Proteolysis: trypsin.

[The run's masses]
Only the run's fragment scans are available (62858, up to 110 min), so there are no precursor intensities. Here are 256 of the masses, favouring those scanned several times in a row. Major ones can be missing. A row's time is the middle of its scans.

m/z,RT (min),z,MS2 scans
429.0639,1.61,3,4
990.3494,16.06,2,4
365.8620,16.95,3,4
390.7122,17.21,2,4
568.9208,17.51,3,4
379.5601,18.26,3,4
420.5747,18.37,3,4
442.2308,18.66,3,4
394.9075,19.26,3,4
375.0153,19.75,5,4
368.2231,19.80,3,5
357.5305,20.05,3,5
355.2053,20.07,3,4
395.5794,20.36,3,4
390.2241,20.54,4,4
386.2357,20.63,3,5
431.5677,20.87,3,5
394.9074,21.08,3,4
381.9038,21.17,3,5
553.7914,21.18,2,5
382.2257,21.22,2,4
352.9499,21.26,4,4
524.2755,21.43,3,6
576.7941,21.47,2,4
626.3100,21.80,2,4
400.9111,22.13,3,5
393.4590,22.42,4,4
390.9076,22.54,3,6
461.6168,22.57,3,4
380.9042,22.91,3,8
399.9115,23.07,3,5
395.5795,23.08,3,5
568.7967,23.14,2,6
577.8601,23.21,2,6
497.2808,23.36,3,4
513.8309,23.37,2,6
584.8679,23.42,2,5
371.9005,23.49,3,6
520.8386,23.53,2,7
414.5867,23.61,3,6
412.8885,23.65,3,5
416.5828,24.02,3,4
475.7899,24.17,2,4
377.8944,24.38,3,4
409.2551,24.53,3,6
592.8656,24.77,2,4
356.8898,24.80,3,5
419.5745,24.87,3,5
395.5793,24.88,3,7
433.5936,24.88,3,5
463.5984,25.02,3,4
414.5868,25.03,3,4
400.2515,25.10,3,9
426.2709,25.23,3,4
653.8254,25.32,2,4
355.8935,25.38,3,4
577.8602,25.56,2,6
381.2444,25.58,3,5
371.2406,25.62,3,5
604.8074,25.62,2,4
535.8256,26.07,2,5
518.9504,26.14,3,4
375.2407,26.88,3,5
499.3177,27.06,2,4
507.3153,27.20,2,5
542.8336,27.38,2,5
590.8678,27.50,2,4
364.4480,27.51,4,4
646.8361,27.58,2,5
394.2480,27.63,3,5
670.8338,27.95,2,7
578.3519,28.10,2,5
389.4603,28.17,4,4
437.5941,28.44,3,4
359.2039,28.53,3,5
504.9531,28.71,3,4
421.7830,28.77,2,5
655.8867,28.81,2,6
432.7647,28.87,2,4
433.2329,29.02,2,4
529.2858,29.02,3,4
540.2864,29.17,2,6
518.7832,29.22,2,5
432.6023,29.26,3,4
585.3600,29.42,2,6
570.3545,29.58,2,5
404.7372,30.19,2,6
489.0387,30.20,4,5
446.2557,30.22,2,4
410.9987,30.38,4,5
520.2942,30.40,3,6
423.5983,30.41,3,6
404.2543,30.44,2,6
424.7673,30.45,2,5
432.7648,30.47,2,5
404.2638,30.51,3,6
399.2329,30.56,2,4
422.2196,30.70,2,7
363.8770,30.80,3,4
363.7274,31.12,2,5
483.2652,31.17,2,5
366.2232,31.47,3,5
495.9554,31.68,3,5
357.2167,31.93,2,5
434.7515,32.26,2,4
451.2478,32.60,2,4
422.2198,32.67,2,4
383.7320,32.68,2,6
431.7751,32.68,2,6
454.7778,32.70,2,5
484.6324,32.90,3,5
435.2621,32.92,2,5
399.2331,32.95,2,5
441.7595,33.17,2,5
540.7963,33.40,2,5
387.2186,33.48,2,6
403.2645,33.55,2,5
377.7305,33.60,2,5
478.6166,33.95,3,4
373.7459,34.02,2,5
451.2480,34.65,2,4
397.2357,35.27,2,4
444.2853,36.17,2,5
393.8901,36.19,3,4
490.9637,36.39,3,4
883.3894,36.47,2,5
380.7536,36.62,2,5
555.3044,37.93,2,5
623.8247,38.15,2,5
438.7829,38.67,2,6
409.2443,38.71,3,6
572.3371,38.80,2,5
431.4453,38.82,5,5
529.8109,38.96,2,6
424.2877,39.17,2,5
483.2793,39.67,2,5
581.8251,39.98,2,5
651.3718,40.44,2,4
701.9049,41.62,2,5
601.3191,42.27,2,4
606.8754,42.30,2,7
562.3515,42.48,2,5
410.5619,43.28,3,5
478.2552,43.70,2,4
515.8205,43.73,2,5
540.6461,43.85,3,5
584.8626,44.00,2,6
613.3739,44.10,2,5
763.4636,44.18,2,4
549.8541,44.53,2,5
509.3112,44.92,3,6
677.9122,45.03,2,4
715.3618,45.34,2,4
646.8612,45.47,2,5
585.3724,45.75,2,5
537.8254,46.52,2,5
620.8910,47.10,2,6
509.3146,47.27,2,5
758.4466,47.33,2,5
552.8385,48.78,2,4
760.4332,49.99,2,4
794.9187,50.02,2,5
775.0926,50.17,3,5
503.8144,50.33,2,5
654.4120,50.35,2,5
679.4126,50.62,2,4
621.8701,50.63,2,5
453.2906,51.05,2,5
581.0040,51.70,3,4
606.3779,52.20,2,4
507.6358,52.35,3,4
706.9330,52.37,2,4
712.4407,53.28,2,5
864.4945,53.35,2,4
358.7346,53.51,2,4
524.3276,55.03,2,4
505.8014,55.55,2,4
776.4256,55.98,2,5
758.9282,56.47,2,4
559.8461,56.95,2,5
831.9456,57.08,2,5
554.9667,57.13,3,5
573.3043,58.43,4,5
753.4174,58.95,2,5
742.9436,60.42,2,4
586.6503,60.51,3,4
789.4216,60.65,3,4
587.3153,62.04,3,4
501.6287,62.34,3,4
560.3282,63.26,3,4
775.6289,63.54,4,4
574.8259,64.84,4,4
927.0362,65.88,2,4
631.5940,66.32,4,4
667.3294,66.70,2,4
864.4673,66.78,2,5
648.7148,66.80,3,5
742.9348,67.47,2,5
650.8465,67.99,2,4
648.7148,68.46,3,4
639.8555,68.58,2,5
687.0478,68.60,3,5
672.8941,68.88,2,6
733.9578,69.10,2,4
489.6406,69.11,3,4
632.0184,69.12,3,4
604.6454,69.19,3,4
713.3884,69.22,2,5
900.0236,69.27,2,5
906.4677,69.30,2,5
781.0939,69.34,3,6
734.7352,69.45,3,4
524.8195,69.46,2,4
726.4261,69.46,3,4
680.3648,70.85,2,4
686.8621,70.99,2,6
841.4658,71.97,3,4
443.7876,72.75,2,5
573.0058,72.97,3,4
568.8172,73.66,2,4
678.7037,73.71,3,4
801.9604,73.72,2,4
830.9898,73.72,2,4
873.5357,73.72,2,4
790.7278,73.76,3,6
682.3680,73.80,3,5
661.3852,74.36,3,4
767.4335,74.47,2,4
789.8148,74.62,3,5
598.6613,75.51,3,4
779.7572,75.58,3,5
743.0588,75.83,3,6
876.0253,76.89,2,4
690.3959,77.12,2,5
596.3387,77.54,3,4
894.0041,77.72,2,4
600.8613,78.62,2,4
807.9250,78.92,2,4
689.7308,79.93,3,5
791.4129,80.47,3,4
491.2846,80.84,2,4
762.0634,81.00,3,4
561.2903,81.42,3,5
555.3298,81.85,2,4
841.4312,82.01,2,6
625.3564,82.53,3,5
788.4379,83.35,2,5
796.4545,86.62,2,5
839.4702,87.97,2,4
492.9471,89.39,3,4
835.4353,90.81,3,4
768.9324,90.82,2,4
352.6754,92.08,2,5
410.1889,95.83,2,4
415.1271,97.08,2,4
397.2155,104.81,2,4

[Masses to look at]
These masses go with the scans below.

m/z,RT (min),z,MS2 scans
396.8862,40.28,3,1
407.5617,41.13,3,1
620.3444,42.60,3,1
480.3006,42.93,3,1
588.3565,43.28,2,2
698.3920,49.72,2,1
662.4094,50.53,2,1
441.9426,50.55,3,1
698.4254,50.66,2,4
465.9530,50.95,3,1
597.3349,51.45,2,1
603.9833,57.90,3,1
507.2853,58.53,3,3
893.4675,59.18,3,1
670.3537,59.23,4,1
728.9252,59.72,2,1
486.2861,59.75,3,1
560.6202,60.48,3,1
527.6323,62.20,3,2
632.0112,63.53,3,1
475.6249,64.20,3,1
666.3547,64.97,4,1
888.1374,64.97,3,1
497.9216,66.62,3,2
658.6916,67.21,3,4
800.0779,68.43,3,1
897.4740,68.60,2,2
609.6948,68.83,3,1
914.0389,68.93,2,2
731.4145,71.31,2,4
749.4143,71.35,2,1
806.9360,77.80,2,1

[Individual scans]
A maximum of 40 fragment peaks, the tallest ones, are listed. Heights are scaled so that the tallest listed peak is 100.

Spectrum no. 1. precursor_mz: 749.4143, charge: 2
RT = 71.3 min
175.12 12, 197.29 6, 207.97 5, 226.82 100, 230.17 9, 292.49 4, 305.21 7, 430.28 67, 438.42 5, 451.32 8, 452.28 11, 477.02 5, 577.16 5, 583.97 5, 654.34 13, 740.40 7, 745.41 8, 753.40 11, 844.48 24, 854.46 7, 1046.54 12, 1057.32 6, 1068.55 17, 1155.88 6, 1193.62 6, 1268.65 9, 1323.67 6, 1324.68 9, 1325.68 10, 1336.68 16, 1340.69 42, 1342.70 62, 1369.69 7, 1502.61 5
Peaks accounted for: 175.12 is y1; 430.28 is y4; 745.41 is y7; 844.48 is y8; 1046.54 is y10; 452.28 is b1; 654.34 is b3; 753.40 is b4; 854.46 is b5; 1068.55 is b7; 740.40 is parent-H2O²⁺; 305.21 is tag ion
Top hit: [TMTpro]-FSDVTVDLAAR [0.99]

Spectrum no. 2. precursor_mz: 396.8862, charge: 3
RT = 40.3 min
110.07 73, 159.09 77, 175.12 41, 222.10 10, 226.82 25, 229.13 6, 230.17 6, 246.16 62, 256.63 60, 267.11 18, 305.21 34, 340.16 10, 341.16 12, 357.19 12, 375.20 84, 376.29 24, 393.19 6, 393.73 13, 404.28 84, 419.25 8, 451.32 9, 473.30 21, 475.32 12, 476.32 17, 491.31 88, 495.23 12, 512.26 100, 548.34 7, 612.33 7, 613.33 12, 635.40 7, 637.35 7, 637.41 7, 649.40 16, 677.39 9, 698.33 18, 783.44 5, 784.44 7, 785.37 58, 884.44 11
Peaks accounted for: 175.12 is y1; 246.16 is y2; 375.20 is y3; 512.26 is y4; 256.63 is y4²⁺; 698.33 is y5; 785.37 is y6; 393.19 is y6²⁺; 404.28 is b1; 491.31 is b2; 677.39 is b3; 229.13 is y2-NH3; 357.19 is y3-H2O; 495.23 is y4-NH3; 341.16 is y5-NH3²⁺; 473.30 is b2-H2O; 376.29 is a1; 649.40 is a3; 267.11 is int. HE; 110.07 is imm(H); 159.09 is imm(W); 305.21 is tag ion
Top hit: [TMTpro]-VSWHEAR [0.99]

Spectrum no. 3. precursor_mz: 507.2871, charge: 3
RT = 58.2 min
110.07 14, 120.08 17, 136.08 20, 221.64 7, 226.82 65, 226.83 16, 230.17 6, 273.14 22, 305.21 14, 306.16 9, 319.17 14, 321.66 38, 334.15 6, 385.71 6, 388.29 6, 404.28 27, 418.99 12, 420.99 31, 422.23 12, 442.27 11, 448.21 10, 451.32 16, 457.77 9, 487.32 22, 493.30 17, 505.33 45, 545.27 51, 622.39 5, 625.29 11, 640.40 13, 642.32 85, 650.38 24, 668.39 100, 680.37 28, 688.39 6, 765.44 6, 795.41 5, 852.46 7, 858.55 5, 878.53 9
Peaks accounted for: 319.17 is y3; 448.21 is y4; 545.27 is y5; 273.14 is y5²⁺; 642.32 is y6; 321.66 is y6²⁺; 852.46 is y8; 404.28 is b1; 505.33 is b2; 668.39 is b3; 765.44 is b4; 878.53 is b5; 625.29 is y6-NH3; 487.32 is b2-H2O; 650.38 is b3-H2O; 640.40 is a3; 136.08 is imm(Y); 305.21 is tag ion
Top hit: [TMTpro]-VTYPLPPEGSR [0.99]

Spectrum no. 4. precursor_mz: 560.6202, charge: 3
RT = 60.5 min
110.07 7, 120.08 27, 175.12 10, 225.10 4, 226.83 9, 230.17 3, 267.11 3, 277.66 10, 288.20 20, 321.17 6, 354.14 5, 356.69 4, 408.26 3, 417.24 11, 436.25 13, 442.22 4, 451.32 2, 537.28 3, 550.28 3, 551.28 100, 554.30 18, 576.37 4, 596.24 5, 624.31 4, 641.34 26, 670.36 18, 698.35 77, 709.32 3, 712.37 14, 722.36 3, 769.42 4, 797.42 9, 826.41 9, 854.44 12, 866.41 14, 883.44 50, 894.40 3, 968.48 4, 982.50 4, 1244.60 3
Peaks accounted for: 175.12 is y1; 288.20 is y2; 417.24 is y3; 554.30 is y4; 277.66 is y4²⁺; 641.34 is y5; 321.17 is y5²⁺; 712.37 is y6; 356.69 is y6²⁺; 826.41 is y7; 883.44 is y8; 442.22 is y8²⁺; 982.50 is y9; 1244.60 is y11; 436.25 is b1; 551.28 is b2; 698.35 is b3; 797.42 is b4; 854.44 is b5; 968.48 is b6; 537.28 is y4-NH3; 624.31 is y5-NH3; 866.41 is y8-NH3; 408.26 is a1; 670.36 is a3; 769.42 is a4; 225.10 is int. SH; 267.11 is int. HE; 354.14 is int. SHE; 110.07 is imm(H); 120.08 is imm(F)
Top hit: [TMTpro]-MDFVGNASHELR [0.99]

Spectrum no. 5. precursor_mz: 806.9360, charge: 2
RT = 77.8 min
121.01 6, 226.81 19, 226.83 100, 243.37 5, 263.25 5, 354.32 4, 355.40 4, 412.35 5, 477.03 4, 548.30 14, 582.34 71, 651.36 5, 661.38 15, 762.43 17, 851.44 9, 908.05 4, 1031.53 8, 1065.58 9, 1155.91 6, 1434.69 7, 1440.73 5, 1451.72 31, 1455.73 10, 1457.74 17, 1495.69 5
Peaks accounted for: 582.34 is y4; 851.44 is y7; 1065.58 is y9; 548.30 is b2; 661.38 is b3; 762.43 is b4; 1031.53 is b7
Top hit: [TMTpro]-NEITPGN[Deamidated]FIFR [0.70]

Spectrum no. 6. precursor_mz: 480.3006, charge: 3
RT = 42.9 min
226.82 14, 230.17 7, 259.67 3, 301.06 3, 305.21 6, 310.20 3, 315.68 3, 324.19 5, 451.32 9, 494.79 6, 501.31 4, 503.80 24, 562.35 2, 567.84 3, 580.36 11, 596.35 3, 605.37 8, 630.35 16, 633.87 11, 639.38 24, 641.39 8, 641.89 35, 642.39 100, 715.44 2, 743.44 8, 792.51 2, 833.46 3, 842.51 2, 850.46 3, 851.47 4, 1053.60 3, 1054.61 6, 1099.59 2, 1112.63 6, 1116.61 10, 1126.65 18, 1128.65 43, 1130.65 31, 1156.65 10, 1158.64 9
Peaks accounted for: 451.32 is y1; 580.36 is y2; 792.51 is y4; 259.67 is b2²⁺; 324.19 is b3²⁺; 494.79 is b6²⁺; 562.35 is y2-H2O; 501.31 is b2-NH3; 630.35 is b3-NH3; 315.68 is b3-NH3²⁺; 743.44 is b4-NH3; 842.51 is b5-NH3; 305.21 is tag ion
Top hit: [TMTpro]-GRELVEK[TMTpro] [0.99]

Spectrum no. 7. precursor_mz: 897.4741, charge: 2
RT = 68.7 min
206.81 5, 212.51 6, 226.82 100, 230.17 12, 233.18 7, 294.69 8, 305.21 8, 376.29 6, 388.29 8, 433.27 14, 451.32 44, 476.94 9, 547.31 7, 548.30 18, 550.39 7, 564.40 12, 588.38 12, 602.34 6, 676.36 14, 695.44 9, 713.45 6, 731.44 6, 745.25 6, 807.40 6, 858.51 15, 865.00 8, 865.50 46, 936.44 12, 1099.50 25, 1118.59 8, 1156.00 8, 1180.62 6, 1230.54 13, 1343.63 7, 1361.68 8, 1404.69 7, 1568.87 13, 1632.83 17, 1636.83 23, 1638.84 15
Peaks accounted for: 451.32 is y1; 564.40 is y2; 695.44 is y3; 858.51 is y4; 1118.59 is y6; 1361.68 is y8; 433.27 is b1; 548.30 is b2; 676.36 is b3; 807.40 is b4; 936.44 is b5; 1099.50 is b6; 1230.54 is b7; 1343.63 is b8; 305.21 is tag ion
Top hit: [TMTpro]-QDQMEYMLK[TMTpro] [0.99]

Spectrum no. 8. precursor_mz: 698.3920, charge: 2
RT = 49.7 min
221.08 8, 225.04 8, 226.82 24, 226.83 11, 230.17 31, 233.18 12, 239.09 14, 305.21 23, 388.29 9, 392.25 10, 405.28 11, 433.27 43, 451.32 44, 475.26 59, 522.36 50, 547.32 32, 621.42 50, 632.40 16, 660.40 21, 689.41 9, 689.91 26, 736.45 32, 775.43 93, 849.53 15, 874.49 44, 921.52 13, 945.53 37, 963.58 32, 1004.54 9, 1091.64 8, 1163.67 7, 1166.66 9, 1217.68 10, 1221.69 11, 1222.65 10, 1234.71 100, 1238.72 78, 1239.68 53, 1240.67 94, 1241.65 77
Peaks accounted for: 475.26 is y5; 1004.54 is y10; 392.25 is b1; 921.52 is b6; 305.21 is tag ion
Top hit: [TMTpro]-SITLSDSAAAR [0.60]
Another precursor seems to contribute: [TMTpro]-QNLDVAK[TMTpro], charge 2, m/z 698.42; its peaks: 451.32 is y1; 522.36 is y2; 547.32 is b2; 621.42 is y3; 660.40 is b3; 736.45 is y4; 775.43 is b4; 849.53 is y5; 874.49 is b5; 945.53 is b6; 963.58 is y6

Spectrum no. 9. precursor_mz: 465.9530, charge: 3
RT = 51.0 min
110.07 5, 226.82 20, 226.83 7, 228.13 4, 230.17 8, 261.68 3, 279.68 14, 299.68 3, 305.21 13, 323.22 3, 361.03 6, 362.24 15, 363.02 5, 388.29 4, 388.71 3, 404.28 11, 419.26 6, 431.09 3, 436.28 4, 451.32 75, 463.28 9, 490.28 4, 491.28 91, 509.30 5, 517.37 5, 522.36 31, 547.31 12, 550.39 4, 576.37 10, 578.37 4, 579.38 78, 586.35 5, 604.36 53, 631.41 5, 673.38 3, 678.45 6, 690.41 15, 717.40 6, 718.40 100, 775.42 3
Peaks accounted for: 451.32 is y1; 522.36 is y2; 261.68 is y2²⁺; 579.38 is y3; 678.45 is y4; 362.24 is b1; 491.28 is b2; 604.36 is b3; 718.40 is b4; 586.35 is b3-H2O; 463.28 is a2; 576.37 is a3; 690.41 is a4; 228.13 is int. IN; 305.21 is tag ion
Top hit: [TMTpro]-GEINVGAK[TMTpro] [0.99]

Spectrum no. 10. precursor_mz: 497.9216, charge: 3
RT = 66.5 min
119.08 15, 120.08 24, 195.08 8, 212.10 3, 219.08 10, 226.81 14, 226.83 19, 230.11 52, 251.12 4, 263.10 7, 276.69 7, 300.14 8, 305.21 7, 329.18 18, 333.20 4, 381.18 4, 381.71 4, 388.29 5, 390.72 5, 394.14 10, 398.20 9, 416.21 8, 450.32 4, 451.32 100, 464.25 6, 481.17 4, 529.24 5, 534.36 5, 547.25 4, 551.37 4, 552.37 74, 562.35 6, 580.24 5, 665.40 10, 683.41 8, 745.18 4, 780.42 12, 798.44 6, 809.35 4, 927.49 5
Peaks accounted for: 451.32 is y1; 552.37 is y2; 276.69 is y2²⁺; 683.41 is y3; 798.44 is y4; 230.11 is b2; 329.18 is b3; 416.21 is b4; 547.25 is b5; 809.35 is b7; 534.36 is y2-H2O; 665.40 is y3-H2O; 333.20 is y3-H2O²⁺; 780.42 is y4-H2O; 390.72 is y4-H2O²⁺; 927.49 is y5-H2O; 464.25 is y5-H2O²⁺; 212.10 is b2-H2O; 398.20 is b4-H2O; 529.24 is b5-H2O; 219.08 is int. SM; 263.10 is int. FD; 394.14 is int. MFD; 481.17 is int. SMFD; 120.08 is imm(F); 305.21 is tag ion
Top hit: TQVSMFDMTK[TMTpro] [0.99]

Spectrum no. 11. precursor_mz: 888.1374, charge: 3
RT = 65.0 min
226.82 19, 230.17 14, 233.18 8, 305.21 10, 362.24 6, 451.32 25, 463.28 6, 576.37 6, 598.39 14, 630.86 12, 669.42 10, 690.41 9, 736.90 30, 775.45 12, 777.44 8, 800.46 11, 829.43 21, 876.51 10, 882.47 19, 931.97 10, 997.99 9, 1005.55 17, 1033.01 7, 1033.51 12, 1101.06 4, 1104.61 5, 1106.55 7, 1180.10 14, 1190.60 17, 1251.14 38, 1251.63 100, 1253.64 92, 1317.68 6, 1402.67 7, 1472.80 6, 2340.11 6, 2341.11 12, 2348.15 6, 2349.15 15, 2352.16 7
Peaks accounted for: 451.32 is y1; 598.39 is y2; 669.42 is y3; 800.46 is y4; 1190.60 is y8; 1402.67 is y10; 829.43 is y12²⁺; 362.24 is b1; 463.28 is b2; 576.37 is b3; 690.41 is b4; 777.44 is b5; 876.51 is b6; 1005.55 is b7; 1104.61 is b8; 630.86 is b9²⁺; 1472.80 is b11; 736.90 is b11²⁺; 931.97 is b15²⁺; 1033.01 is b17²⁺; 1106.55 is b18²⁺; 882.47 is parent-NH3³⁺; 305.21 is tag ion; 1033.51 is b17²⁺ 13C
Top hit: [TMTpro]-GTLNSVEVRPDSSSEMAFK[TMTpro] [0.99]

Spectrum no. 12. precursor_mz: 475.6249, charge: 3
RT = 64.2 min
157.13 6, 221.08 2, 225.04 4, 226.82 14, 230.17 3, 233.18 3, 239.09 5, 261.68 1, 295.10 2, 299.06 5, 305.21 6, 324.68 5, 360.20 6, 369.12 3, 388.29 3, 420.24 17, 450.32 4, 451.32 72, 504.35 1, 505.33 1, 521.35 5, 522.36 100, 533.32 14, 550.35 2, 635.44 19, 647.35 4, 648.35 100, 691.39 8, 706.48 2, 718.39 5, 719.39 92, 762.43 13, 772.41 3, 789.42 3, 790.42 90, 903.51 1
Peaks accounted for: 451.32 is y1; 522.36 is y2; 261.68 is y2²⁺; 635.44 is y3; 706.48 is y4; 420.24 is b1; 533.32 is b2; 648.35 is b3; 719.39 is b4; 790.42 is b5; 903.51 is b6; 504.35 is y2-H2O; 772.41 is b5-H2O; 505.33 is a2; 691.39 is a4; 762.43 is a5; 305.21 is tag ion
Top hit: [TMTpro]-DLDAALAK[TMTpro] [0.99]

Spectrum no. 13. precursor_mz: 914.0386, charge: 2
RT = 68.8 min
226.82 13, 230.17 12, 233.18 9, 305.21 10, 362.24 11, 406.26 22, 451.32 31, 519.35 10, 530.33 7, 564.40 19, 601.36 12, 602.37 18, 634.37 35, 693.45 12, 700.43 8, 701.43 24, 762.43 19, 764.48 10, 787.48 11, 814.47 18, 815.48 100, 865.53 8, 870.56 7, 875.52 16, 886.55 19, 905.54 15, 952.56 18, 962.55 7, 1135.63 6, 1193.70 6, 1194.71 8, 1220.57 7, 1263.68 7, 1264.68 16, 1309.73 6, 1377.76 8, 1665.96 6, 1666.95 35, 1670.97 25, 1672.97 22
Peaks accounted for: 451.32 is y1; 564.40 is y2; 693.45 is y3; 764.48 is y4; 865.53 is y5; 952.56 is y6; 1193.70 is y8; 406.26 is b1; 519.35 is b2; 634.37 is b3; 762.43 is b4; 875.52 is b5; 962.55 is b6; 1263.68 is b9; 305.21 is tag ion; 1194.71 is y8 13C
Top hit: [TMTpro]-TIDQLSTAELK[TMTpro] [0.99]

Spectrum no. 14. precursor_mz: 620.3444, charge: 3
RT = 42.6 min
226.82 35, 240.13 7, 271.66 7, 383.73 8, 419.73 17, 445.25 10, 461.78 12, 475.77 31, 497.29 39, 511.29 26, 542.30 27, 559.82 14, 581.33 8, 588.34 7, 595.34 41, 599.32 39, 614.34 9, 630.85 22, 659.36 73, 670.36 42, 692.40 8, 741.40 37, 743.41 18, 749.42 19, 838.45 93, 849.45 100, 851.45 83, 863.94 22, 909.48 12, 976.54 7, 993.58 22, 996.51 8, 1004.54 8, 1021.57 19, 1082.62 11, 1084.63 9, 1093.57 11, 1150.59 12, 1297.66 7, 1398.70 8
Peaks accounted for: 445.25 is y5; 542.30 is y6; 271.66 is y6²⁺; 599.32 is y7; 670.36 is y8; 741.40 is y9; 838.45 is y10; 419.73 is y10²⁺; 909.48 is y11; 996.51 is y12; 1093.57 is y13; 1150.59 is y14; 1297.66 is y15; 1398.70 is y16; 383.73 is b4²⁺; 475.77 is b6²⁺; 1021.57 is b7; 511.29 is b7²⁺; 559.82 is b8²⁺; 595.34 is b9²⁺; 630.85 is b10²⁺; 659.36 is b11²⁺; 743.41 is b13²⁺; 692.40 is b3-NH3; 749.42 is b4-NH3; 1004.54 is b7-NH3; 993.58 is a7; 614.34 is parent-H2O³⁺; 240.13 is int. APA
Top hit: [TMTpro]-RTFGPSAPAAGPAAAGR [0.99]

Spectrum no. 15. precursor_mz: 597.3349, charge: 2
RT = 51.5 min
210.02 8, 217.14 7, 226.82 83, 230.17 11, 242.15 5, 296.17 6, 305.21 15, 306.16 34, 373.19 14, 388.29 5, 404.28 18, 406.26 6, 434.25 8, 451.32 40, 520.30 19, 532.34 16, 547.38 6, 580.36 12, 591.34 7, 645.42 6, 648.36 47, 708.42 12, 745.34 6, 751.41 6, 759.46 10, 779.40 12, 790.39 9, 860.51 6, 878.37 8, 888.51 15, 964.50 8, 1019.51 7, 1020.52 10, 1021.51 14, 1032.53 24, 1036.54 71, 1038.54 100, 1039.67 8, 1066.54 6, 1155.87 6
Peaks accounted for: 306.16 is y2; 790.39 is y6; 404.28 is b1; 532.34 is b2; 645.42 is b3; 759.46 is b4; 888.51 is b5; 860.51 is a5; 305.21 is tag ion
Top hit: [TMTpro]-VQLNEMR [0.95]

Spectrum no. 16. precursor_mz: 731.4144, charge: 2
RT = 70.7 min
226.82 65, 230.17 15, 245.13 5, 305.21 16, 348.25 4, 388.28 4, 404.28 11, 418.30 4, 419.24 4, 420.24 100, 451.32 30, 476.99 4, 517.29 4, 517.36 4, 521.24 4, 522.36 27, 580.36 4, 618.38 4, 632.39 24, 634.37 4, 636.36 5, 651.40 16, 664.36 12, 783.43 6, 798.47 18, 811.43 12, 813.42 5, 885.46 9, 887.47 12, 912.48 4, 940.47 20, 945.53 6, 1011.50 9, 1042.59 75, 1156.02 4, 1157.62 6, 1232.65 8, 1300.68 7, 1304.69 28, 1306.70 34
Peaks accounted for: 451.32 is y1; 522.36 is y2; 651.40 is y3; 798.47 is y4; 945.53 is y5; 1042.59 is y6; 420.24 is b1; 517.29 is b2; 664.36 is b3; 811.43 is b4; 940.47 is b5; 1011.50 is b6; 634.37 is y3-NH3; 636.36 is a3; 783.43 is a4; 912.48 is a5; 245.13 is int. PF; 521.24 is int. PFFE; 305.21 is tag ion
Top hit: [TMTpro]-DPFFEAK[TMTpro] [0.99]

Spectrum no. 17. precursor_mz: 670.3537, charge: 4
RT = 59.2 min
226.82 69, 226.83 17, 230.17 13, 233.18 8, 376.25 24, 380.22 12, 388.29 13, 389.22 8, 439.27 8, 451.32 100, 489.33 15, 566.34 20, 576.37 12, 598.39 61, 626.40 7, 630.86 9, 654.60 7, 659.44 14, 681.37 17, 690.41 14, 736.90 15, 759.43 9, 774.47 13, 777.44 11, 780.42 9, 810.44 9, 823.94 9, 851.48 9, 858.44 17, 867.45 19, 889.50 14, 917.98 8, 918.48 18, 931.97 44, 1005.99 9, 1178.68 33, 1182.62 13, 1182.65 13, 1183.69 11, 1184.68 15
Compared with scan 11, the neutral mass is about 16.00 Da heavier. The peaks in common include that scan's b3, b4, b5, b9²⁺, b11²⁺, b15²⁺, y1 and y2.
Peaks accounted for: 451.32 is y1; 598.39 is y2; 576.37 is b3; 690.41 is b4; 777.44 is b5; 630.86 is b9²⁺; 736.90 is b11²⁺; 780.42 is b12²⁺; 823.94 is b13²⁺; 867.45 is b14²⁺; 931.97 is b15²⁺; 759.43 is b5-H2O; 858.44 is b14-H2O²⁺
Top hit: [TMTpro]-GTLNSVEVRPDSSSEM[Oxidation]AFK[TMTpro] [0.99]

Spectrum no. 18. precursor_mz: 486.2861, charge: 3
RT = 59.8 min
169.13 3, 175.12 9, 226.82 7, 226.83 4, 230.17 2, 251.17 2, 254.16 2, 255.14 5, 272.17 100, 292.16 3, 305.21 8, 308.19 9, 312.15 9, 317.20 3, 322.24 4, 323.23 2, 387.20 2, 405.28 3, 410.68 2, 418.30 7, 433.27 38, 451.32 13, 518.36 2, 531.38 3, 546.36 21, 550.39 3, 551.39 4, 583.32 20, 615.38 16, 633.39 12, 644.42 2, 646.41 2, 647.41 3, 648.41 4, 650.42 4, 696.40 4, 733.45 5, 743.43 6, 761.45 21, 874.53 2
Peaks accounted for: 175.12 is y1; 272.17 is y2; 387.20 is y3; 583.32 is y5; 292.16 is y5²⁺; 696.40 is y6; 433.27 is b1; 546.36 is b2; 633.39 is b3; 761.45 is b4; 874.53 is b5; 254.16 is y2-H2O; 255.14 is y2-NH3; 615.38 is b3-H2O; 743.43 is b4-H2O; 405.28 is a1; 518.36 is a2; 733.45 is a4; 312.15 is int. PVD; 305.21 is tag ion
Top hit: [TMTpro]-QLSQLPVDPR [0.99]

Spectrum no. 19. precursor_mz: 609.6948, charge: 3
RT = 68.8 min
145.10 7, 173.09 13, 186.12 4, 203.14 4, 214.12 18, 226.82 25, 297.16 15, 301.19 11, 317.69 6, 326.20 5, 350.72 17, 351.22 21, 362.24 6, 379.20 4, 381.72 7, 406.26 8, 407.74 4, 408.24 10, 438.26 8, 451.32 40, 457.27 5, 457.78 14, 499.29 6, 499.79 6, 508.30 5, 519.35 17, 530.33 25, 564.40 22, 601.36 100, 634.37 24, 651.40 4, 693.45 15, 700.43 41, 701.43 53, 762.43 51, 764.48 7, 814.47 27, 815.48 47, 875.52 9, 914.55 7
Same neutral mass as scan 13, in a different charge state and at about the same time. The peaks in common include scan 13's b2, b3, b4, b5, y1, y2, y3 and y4.
Peaks accounted for: 451.32 is y1; 564.40 is y2; 693.45 is y3; 764.48 is y4; 406.26 is b1; 519.35 is b2; 634.37 is b3; 762.43 is b4; 875.52 is b5
Top hit: [TMTpro]-TIDQLSTAELK[TMTpro] [0.99]
Another precursor seems to contribute: [TMTpro]-GPAAVNVTAI, charge 2, m/z 608.86; its peaks: 203.14 is y2; 530.33 is b3; 601.36 is b4; 700.43 is b5; 814.47 is b6

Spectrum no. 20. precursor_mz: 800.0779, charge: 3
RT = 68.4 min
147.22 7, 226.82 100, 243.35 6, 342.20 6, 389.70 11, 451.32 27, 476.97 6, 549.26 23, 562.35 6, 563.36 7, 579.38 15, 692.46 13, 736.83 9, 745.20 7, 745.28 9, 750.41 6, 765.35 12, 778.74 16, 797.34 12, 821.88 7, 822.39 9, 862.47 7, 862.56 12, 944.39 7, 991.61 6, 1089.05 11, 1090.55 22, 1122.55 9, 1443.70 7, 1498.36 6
Peaks accounted for: 451.32 is y1; 579.38 is y2; 692.46 is y3; 862.56 is y5; 991.61 is y6; 389.70 is b4²⁺; 549.26 is b7²⁺; 797.34 is b11²⁺; 562.35 is y2-NH3; 778.74 is parent-CH4SO³⁺
Top hit: [TMTpro]-SRDDFGDM[Oxidation]YEGLLQK[TMTpro] [0.99]

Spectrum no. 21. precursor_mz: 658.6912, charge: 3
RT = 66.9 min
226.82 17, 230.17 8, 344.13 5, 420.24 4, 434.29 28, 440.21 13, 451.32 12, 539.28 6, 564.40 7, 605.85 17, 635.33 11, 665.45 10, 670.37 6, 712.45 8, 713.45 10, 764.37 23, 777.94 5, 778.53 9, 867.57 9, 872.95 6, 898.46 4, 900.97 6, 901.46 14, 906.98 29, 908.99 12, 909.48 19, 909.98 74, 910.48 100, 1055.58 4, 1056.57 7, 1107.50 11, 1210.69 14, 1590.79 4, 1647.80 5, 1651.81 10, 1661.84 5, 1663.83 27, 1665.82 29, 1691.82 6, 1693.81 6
Peaks accounted for: 867.57 is y4; 434.29 is y4²⁺; 1210.69 is y7; 605.85 is y7²⁺; 670.37 is y8²⁺; 635.33 is b4; 764.37 is b5; 1107.50 is b8
Top hit: [TMTpro]-GGSEEPMDLFK[TMTpro]R [0.90]

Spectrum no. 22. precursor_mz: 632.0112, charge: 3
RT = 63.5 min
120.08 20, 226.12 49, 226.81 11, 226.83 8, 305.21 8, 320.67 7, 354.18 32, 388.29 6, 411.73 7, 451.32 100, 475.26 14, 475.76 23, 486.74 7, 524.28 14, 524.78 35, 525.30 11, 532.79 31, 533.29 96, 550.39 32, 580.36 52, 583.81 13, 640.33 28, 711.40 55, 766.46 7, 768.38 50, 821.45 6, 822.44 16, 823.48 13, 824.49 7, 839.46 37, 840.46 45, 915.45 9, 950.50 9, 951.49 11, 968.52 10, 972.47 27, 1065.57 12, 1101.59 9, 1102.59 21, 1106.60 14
Peaks accounted for: 451.32 is y1; 550.39 is y2; 766.46 is y4; 823.48 is y5; 525.30 is b2; 640.33 is b3; 768.38 is b4; 915.45 is b5; 972.47 is b6; 120.08 is imm(F); 305.21 is tag ion
Top hit: [TMTpro]-GYDQFGVGSEVK[TMTpro] [0.99]

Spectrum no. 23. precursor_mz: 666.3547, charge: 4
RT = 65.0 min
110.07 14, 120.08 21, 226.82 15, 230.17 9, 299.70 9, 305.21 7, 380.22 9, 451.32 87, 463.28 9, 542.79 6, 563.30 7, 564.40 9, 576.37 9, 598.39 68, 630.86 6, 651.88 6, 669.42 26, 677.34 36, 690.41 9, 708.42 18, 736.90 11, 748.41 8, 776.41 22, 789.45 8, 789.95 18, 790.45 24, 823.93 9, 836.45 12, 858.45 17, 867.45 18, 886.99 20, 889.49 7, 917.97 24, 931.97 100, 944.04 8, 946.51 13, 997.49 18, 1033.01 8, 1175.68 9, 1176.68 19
The same neutral mass as scan 11, at another charge and at about the same time. Shared peaks include that scan's b4, b9²⁺, b11²⁺, b15²⁺, b17²⁺, y1, y2 and y3.
Peaks accounted for: 451.32 is y1; 598.39 is y2; 299.70 is y2²⁺; 669.42 is y3; 463.28 is b2; 576.37 is b3; 690.41 is b4; 630.86 is b9²⁺; 736.90 is b11²⁺; 823.93 is b13²⁺; 867.45 is b14²⁺; 931.97 is b15²⁺; 997.49 is b16²⁺; 1033.01 is b17²⁺; 858.45 is b14-H2O²⁺; 120.08 is imm(F); 305.21 is tag ion
Top hit: [TMTpro]-GTLNSVEVRPDSSSEMAFK[TMTpro] [0.99]
Another precursor seems to contribute: [TMTpro]-EENVIGHYITDRDHIIK[TMTpro], charge 4, m/z 665.87; its peaks: 563.30 is b2; 564.40 is y2; 677.34 is b3; 776.41 is b4; 889.49 is b5; 946.51 is b6

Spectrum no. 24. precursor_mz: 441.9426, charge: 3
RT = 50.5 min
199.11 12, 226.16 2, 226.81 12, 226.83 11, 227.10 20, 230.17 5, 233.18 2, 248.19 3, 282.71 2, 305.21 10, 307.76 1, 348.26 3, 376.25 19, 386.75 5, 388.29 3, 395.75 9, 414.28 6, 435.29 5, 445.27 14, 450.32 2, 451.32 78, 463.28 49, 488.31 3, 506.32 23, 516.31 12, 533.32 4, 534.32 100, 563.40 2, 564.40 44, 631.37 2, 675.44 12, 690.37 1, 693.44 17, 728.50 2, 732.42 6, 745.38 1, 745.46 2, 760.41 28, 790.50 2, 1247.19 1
Peaks accounted for: 451.32 is y1; 226.16 is y1²⁺; 564.40 is y2; 282.71 is y2²⁺; 693.44 is y3; 790.50 is y4; 395.75 is y4²⁺; 376.25 is b1; 463.28 is b2; 534.32 is b3; 631.37 is b4; 760.41 is b5; 675.44 is y3-H2O; 386.75 is y4-H2O²⁺; 445.27 is b2-H2O; 516.31 is b3-H2O; 348.26 is a1; 435.29 is a2; 506.32 is a3; 732.42 is a5; 199.11 is int. PE-CO; 227.10 is int. PE; 305.21 is tag ion
Top hit: [TMTpro]-ASAPELK[TMTpro] [0.99]

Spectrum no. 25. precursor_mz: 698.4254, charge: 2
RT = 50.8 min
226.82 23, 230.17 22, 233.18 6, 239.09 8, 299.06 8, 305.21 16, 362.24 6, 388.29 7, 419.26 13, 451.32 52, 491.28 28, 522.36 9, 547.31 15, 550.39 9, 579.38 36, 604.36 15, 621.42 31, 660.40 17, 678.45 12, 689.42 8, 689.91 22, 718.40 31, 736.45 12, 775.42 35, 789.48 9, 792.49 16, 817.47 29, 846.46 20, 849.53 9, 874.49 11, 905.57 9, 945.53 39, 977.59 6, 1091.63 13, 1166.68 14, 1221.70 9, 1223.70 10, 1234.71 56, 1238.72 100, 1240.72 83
Same neutral mass as scan 9, at another charge and at about the same time. Shared peaks include scan 9's b1, b2, b3, b4, y1, y2, y3 and y4.
Peaks accounted for: 451.32 is y1; 522.36 is y2; 579.38 is y3; 678.45 is y4; 792.49 is y5; 905.57 is y6; 362.24 is b1; 491.28 is b2; 604.36 is b3; 718.40 is b4; 817.47 is b5; 874.49 is b6; 945.53 is b7; 789.48 is a5; 689.42 is parent-H2O²⁺; 689.91 is parent-NH3²⁺; 305.21 is tag ion
Top hit: [TMTpro]-GEINVGAK[TMTpro] [0.99]

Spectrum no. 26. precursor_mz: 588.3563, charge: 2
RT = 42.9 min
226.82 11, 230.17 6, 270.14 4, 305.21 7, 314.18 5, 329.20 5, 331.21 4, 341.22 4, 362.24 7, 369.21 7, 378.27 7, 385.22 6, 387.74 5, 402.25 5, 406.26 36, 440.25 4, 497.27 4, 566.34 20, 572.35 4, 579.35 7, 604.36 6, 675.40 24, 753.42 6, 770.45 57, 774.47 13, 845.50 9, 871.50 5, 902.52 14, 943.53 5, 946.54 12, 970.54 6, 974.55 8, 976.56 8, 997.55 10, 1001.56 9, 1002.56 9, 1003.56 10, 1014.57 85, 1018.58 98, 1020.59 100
Peaks accounted for: 331.21 is y3; 402.25 is y4; 572.35 is y6; 770.45 is y8; 406.26 is b1; 604.36 is b3; 675.40 is b4; 774.47 is b5; 845.50 is b6; 902.52 is b7; 314.18 is y3-NH3; 385.22 is y4-NH3; 753.42 is y8-NH3; 378.27 is a1; 579.35 is parent-H2O²⁺; 270.14 is int. PTA; 369.21 is int. PTAV; 440.25 is int. PTAVA; 497.27 is int. PTAVAG; 305.21 is tag ion
Top hit: [TMTpro]-TPTAVAGVR [0.99]

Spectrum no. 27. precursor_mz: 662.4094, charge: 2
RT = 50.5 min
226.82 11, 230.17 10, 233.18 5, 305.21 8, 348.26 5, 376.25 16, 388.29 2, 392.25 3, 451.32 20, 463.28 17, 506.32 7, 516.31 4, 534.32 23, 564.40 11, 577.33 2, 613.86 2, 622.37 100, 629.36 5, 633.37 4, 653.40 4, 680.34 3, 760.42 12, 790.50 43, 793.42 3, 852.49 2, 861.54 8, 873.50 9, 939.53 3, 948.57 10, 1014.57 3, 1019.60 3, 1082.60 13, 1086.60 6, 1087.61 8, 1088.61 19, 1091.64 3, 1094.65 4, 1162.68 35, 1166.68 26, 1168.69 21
The same neutral mass as scan 24, in a different charge state and at about the same time. Recurring here: that scan's b1, b2, b3, b5, y1, y2 and y4.
Peaks accounted for: 451.32 is y1; 564.40 is y2; 790.50 is y4; 861.54 is y5; 948.57 is y6; 376.25 is b1; 463.28 is b2; 534.32 is b3; 760.42 is b5; 873.50 is b6; 516.31 is b3-H2O; 348.26 is a1; 506.32 is a3; 653.40 is parent-H2O²⁺; 305.21 is tag ion
Top hit: [TMTpro]-ASAPELK[TMTpro] [0.98]

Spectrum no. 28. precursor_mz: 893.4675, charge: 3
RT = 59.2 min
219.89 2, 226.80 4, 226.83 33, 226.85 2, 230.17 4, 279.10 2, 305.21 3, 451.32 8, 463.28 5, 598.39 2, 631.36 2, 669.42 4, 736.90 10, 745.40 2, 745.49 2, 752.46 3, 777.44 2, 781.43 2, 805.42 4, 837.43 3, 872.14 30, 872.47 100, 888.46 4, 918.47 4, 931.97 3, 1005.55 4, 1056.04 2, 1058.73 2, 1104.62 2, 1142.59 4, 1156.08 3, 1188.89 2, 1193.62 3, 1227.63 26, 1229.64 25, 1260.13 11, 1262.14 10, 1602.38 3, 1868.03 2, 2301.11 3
The same neutral mass as scan 17, in a different charge state and at about the same time. Recurring here: that scan's b5, b11²⁺, b15²⁺, y1 and y2.
Peaks accounted for: 451.32 is y1; 598.39 is y2; 669.42 is y3; 837.43 is y12²⁺; 463.28 is b2; 777.44 is b5; 1005.55 is b7; 1104.62 is b8; 736.90 is b11²⁺; 931.97 is b15²⁺; 752.46 is y4-CH4SO; 1142.59 is y8-CH4SO; 805.42 is y12-CH4SO²⁺; 872.14 is parent-CH4SO³⁺; 305.21 is tag ion
Top hit: [TMTpro]-GTLNSVEVRPDSSSEM[Oxidation]AFK[TMTpro] [0.90]

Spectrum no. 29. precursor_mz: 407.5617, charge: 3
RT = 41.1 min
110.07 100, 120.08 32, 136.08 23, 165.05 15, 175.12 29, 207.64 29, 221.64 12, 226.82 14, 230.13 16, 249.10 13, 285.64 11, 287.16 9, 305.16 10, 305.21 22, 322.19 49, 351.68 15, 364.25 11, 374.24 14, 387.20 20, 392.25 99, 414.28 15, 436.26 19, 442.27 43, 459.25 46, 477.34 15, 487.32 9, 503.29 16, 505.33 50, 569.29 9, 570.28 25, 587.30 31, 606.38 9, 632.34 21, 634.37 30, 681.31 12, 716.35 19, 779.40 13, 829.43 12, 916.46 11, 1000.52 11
Peaks accounted for: 175.12 is y1; 322.19 is y2; 459.25 is y3; 230.13 is y3²⁺; 587.30 is y4; 716.35 is y5; 829.43 is y6; 392.25 is b1; 505.33 is b2; 634.37 is b3; 305.16 is y2-NH3; 569.29 is y4-H2O; 570.28 is y4-NH3; 285.64 is y4-NH3²⁺; 487.32 is b2-H2O; 364.25 is a1; 477.34 is a2; 606.38 is a3; 110.07 is imm(H); 120.08 is imm(F); 305.21 is tag ion
Top hit: [TMTpro]-SLEQHFR [0.99]

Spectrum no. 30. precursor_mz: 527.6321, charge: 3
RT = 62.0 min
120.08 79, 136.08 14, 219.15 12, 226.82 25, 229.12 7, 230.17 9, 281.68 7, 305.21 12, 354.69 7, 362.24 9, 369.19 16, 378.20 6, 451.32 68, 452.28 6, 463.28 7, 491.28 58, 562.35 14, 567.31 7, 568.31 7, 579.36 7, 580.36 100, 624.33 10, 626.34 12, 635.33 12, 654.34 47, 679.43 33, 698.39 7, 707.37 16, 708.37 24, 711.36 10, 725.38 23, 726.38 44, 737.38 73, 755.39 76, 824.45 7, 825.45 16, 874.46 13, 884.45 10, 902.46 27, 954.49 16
Peaks accounted for: 451.32 is y1; 580.36 is y2; 679.43 is y3; 362.24 is b1; 491.28 is b2; 654.34 is b3; 755.39 is b4; 902.46 is b5; 562.35 is y2-H2O; 281.68 is y2-H2O²⁺; 737.38 is b4-H2O; 884.45 is b5-H2O; 463.28 is a2; 626.34 is a3; 874.46 is a5; 229.12 is int. VE; 120.08 is imm(F); 136.08 is imm(Y); 305.21 is tag ion
Top hit: [TMTpro]-GEYTFVEK[TMTpro] [0.99]

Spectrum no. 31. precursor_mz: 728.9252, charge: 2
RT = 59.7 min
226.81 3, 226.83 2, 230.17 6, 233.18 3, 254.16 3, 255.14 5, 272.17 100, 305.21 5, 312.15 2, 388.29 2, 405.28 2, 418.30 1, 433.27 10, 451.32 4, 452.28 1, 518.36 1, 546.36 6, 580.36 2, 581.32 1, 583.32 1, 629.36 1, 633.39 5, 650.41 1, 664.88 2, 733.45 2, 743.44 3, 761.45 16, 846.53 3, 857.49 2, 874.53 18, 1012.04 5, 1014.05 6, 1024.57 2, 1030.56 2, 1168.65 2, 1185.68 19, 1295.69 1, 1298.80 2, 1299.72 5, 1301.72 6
The same neutral mass as scan 18, in a different charge state and at about the same time. Shared peaks include scan 18's b1, b2, b3, b4, b5, y2 and y5.
Peaks accounted for: 272.17 is y2; 583.32 is y5; 1024.57 is y9; 433.27 is b1; 546.36 is b2; 633.39 is b3; 761.45 is b4; 874.53 is b5; 1185.68 is b8; 254.16 is y2-H2O; 255.14 is y2-NH3; 743.44 is b4-H2O; 1168.65 is b8-NH3; 405.28 is a1; 518.36 is a2; 733.45 is a4; 846.53 is a5; 312.15 is int. PVD; 305.21 is tag ion
Top hit: [TMTpro]-QLSQLPVDPR [0.99]

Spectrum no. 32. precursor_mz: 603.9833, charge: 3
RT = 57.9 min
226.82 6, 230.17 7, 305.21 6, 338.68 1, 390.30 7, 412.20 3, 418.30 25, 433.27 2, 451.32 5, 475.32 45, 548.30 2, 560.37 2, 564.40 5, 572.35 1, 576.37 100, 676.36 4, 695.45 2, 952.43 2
Compared with scan 7, this peptide measures about 15.99 Da heavier. Shared peaks include scan 7's b1, b2, b3, y1, y2 and y3. Shifted by that mass: that scan's b5 to 952.43.
Peaks accounted for: 451.32 is y1; 564.40 is y2; 695.45 is y3; 433.27 is b1; 548.30 is b2; 676.36 is b3; 952.43 is b5; 305.21 is tag ion
Top hit: [TMTpro]-QDQM[Oxidation]EYMLK[TMTpro] [0.90]

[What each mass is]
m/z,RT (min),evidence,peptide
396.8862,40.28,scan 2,[TMTpro]-VSWHEAR
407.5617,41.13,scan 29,[TMTpro]-SLEQHFR
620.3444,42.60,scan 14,[TMTpro]-RTFGPSAPAAGPAAAGR
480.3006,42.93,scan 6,[TMTpro]-GRELVEK[TMTpro]
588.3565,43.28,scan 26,[TMTpro]-TPTAVAGVR
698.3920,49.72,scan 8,[TMTpro]-SITLSDSAAAR (uncertain)
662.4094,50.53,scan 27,[TMTpro]-ASAPELK[TMTpro]
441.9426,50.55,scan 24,[TMTpro]-ASAPELK[TMTpro]
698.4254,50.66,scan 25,[TMTpro]-GEINVGAK[TMTpro]
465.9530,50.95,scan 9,[TMTpro]-GEINVGAK[TMTpro]
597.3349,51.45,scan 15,[TMTpro]-VQLNEMR
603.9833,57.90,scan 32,[TMTpro]-QDQM[Oxidation]EYMLK[TMTpro]
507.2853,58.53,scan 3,[TMTpro]-VTYPLPPEGSR
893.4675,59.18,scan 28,[TMTpro]-GTLNSVEVRPDSSSEM[Oxidation]AFK[TMTpro]
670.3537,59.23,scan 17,[TMTpro]-GTLNSVEVRPDSSSEM[Oxidation]AFK[TMTpro]
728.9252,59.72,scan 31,[TMTpro]-QLSQLPVDPR
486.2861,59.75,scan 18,[TMTpro]-QLSQLPVDPR
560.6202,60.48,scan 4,[TMTpro]-MDFVGNASHELR
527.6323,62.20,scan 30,[TMTpro]-GEYTFVEK[TMTpro]
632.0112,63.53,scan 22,[TMTpro]-GYDQFGVGSEVK[TMTpro]
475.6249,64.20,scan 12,[TMTpro]-DLDAALAK[TMTpro]
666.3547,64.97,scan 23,[TMTpro]-GTLNSVEVRPDSSSEMAFK[TMTpro]
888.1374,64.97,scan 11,[TMTpro]-GTLNSVEVRPDSSSEMAFK[TMTpro]
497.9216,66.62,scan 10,TQVSMFDMTK[TMTpro]
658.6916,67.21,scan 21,[TMTpro]-GGSEEPMDLFK[TMTpro]R
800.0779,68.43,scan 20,[TMTpro]-SRDDFGDM[Oxidation]YEGLLQK[TMTpro]
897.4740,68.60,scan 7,[TMTpro]-QDQMEYMLK[TMTpro]
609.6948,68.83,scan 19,[TMTpro]-TIDQLSTAELK[TMTpro]
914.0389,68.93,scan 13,[TMTpro]-TIDQLSTAELK[TMTpro]
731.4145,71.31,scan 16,[TMTpro]-DPFFEAK[TMTpro]
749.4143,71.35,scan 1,[TMTpro]-FSDVTVDLAAR
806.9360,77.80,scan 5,[TMTpro]-NEITPGN[Deamidated]FIFR (uncertain)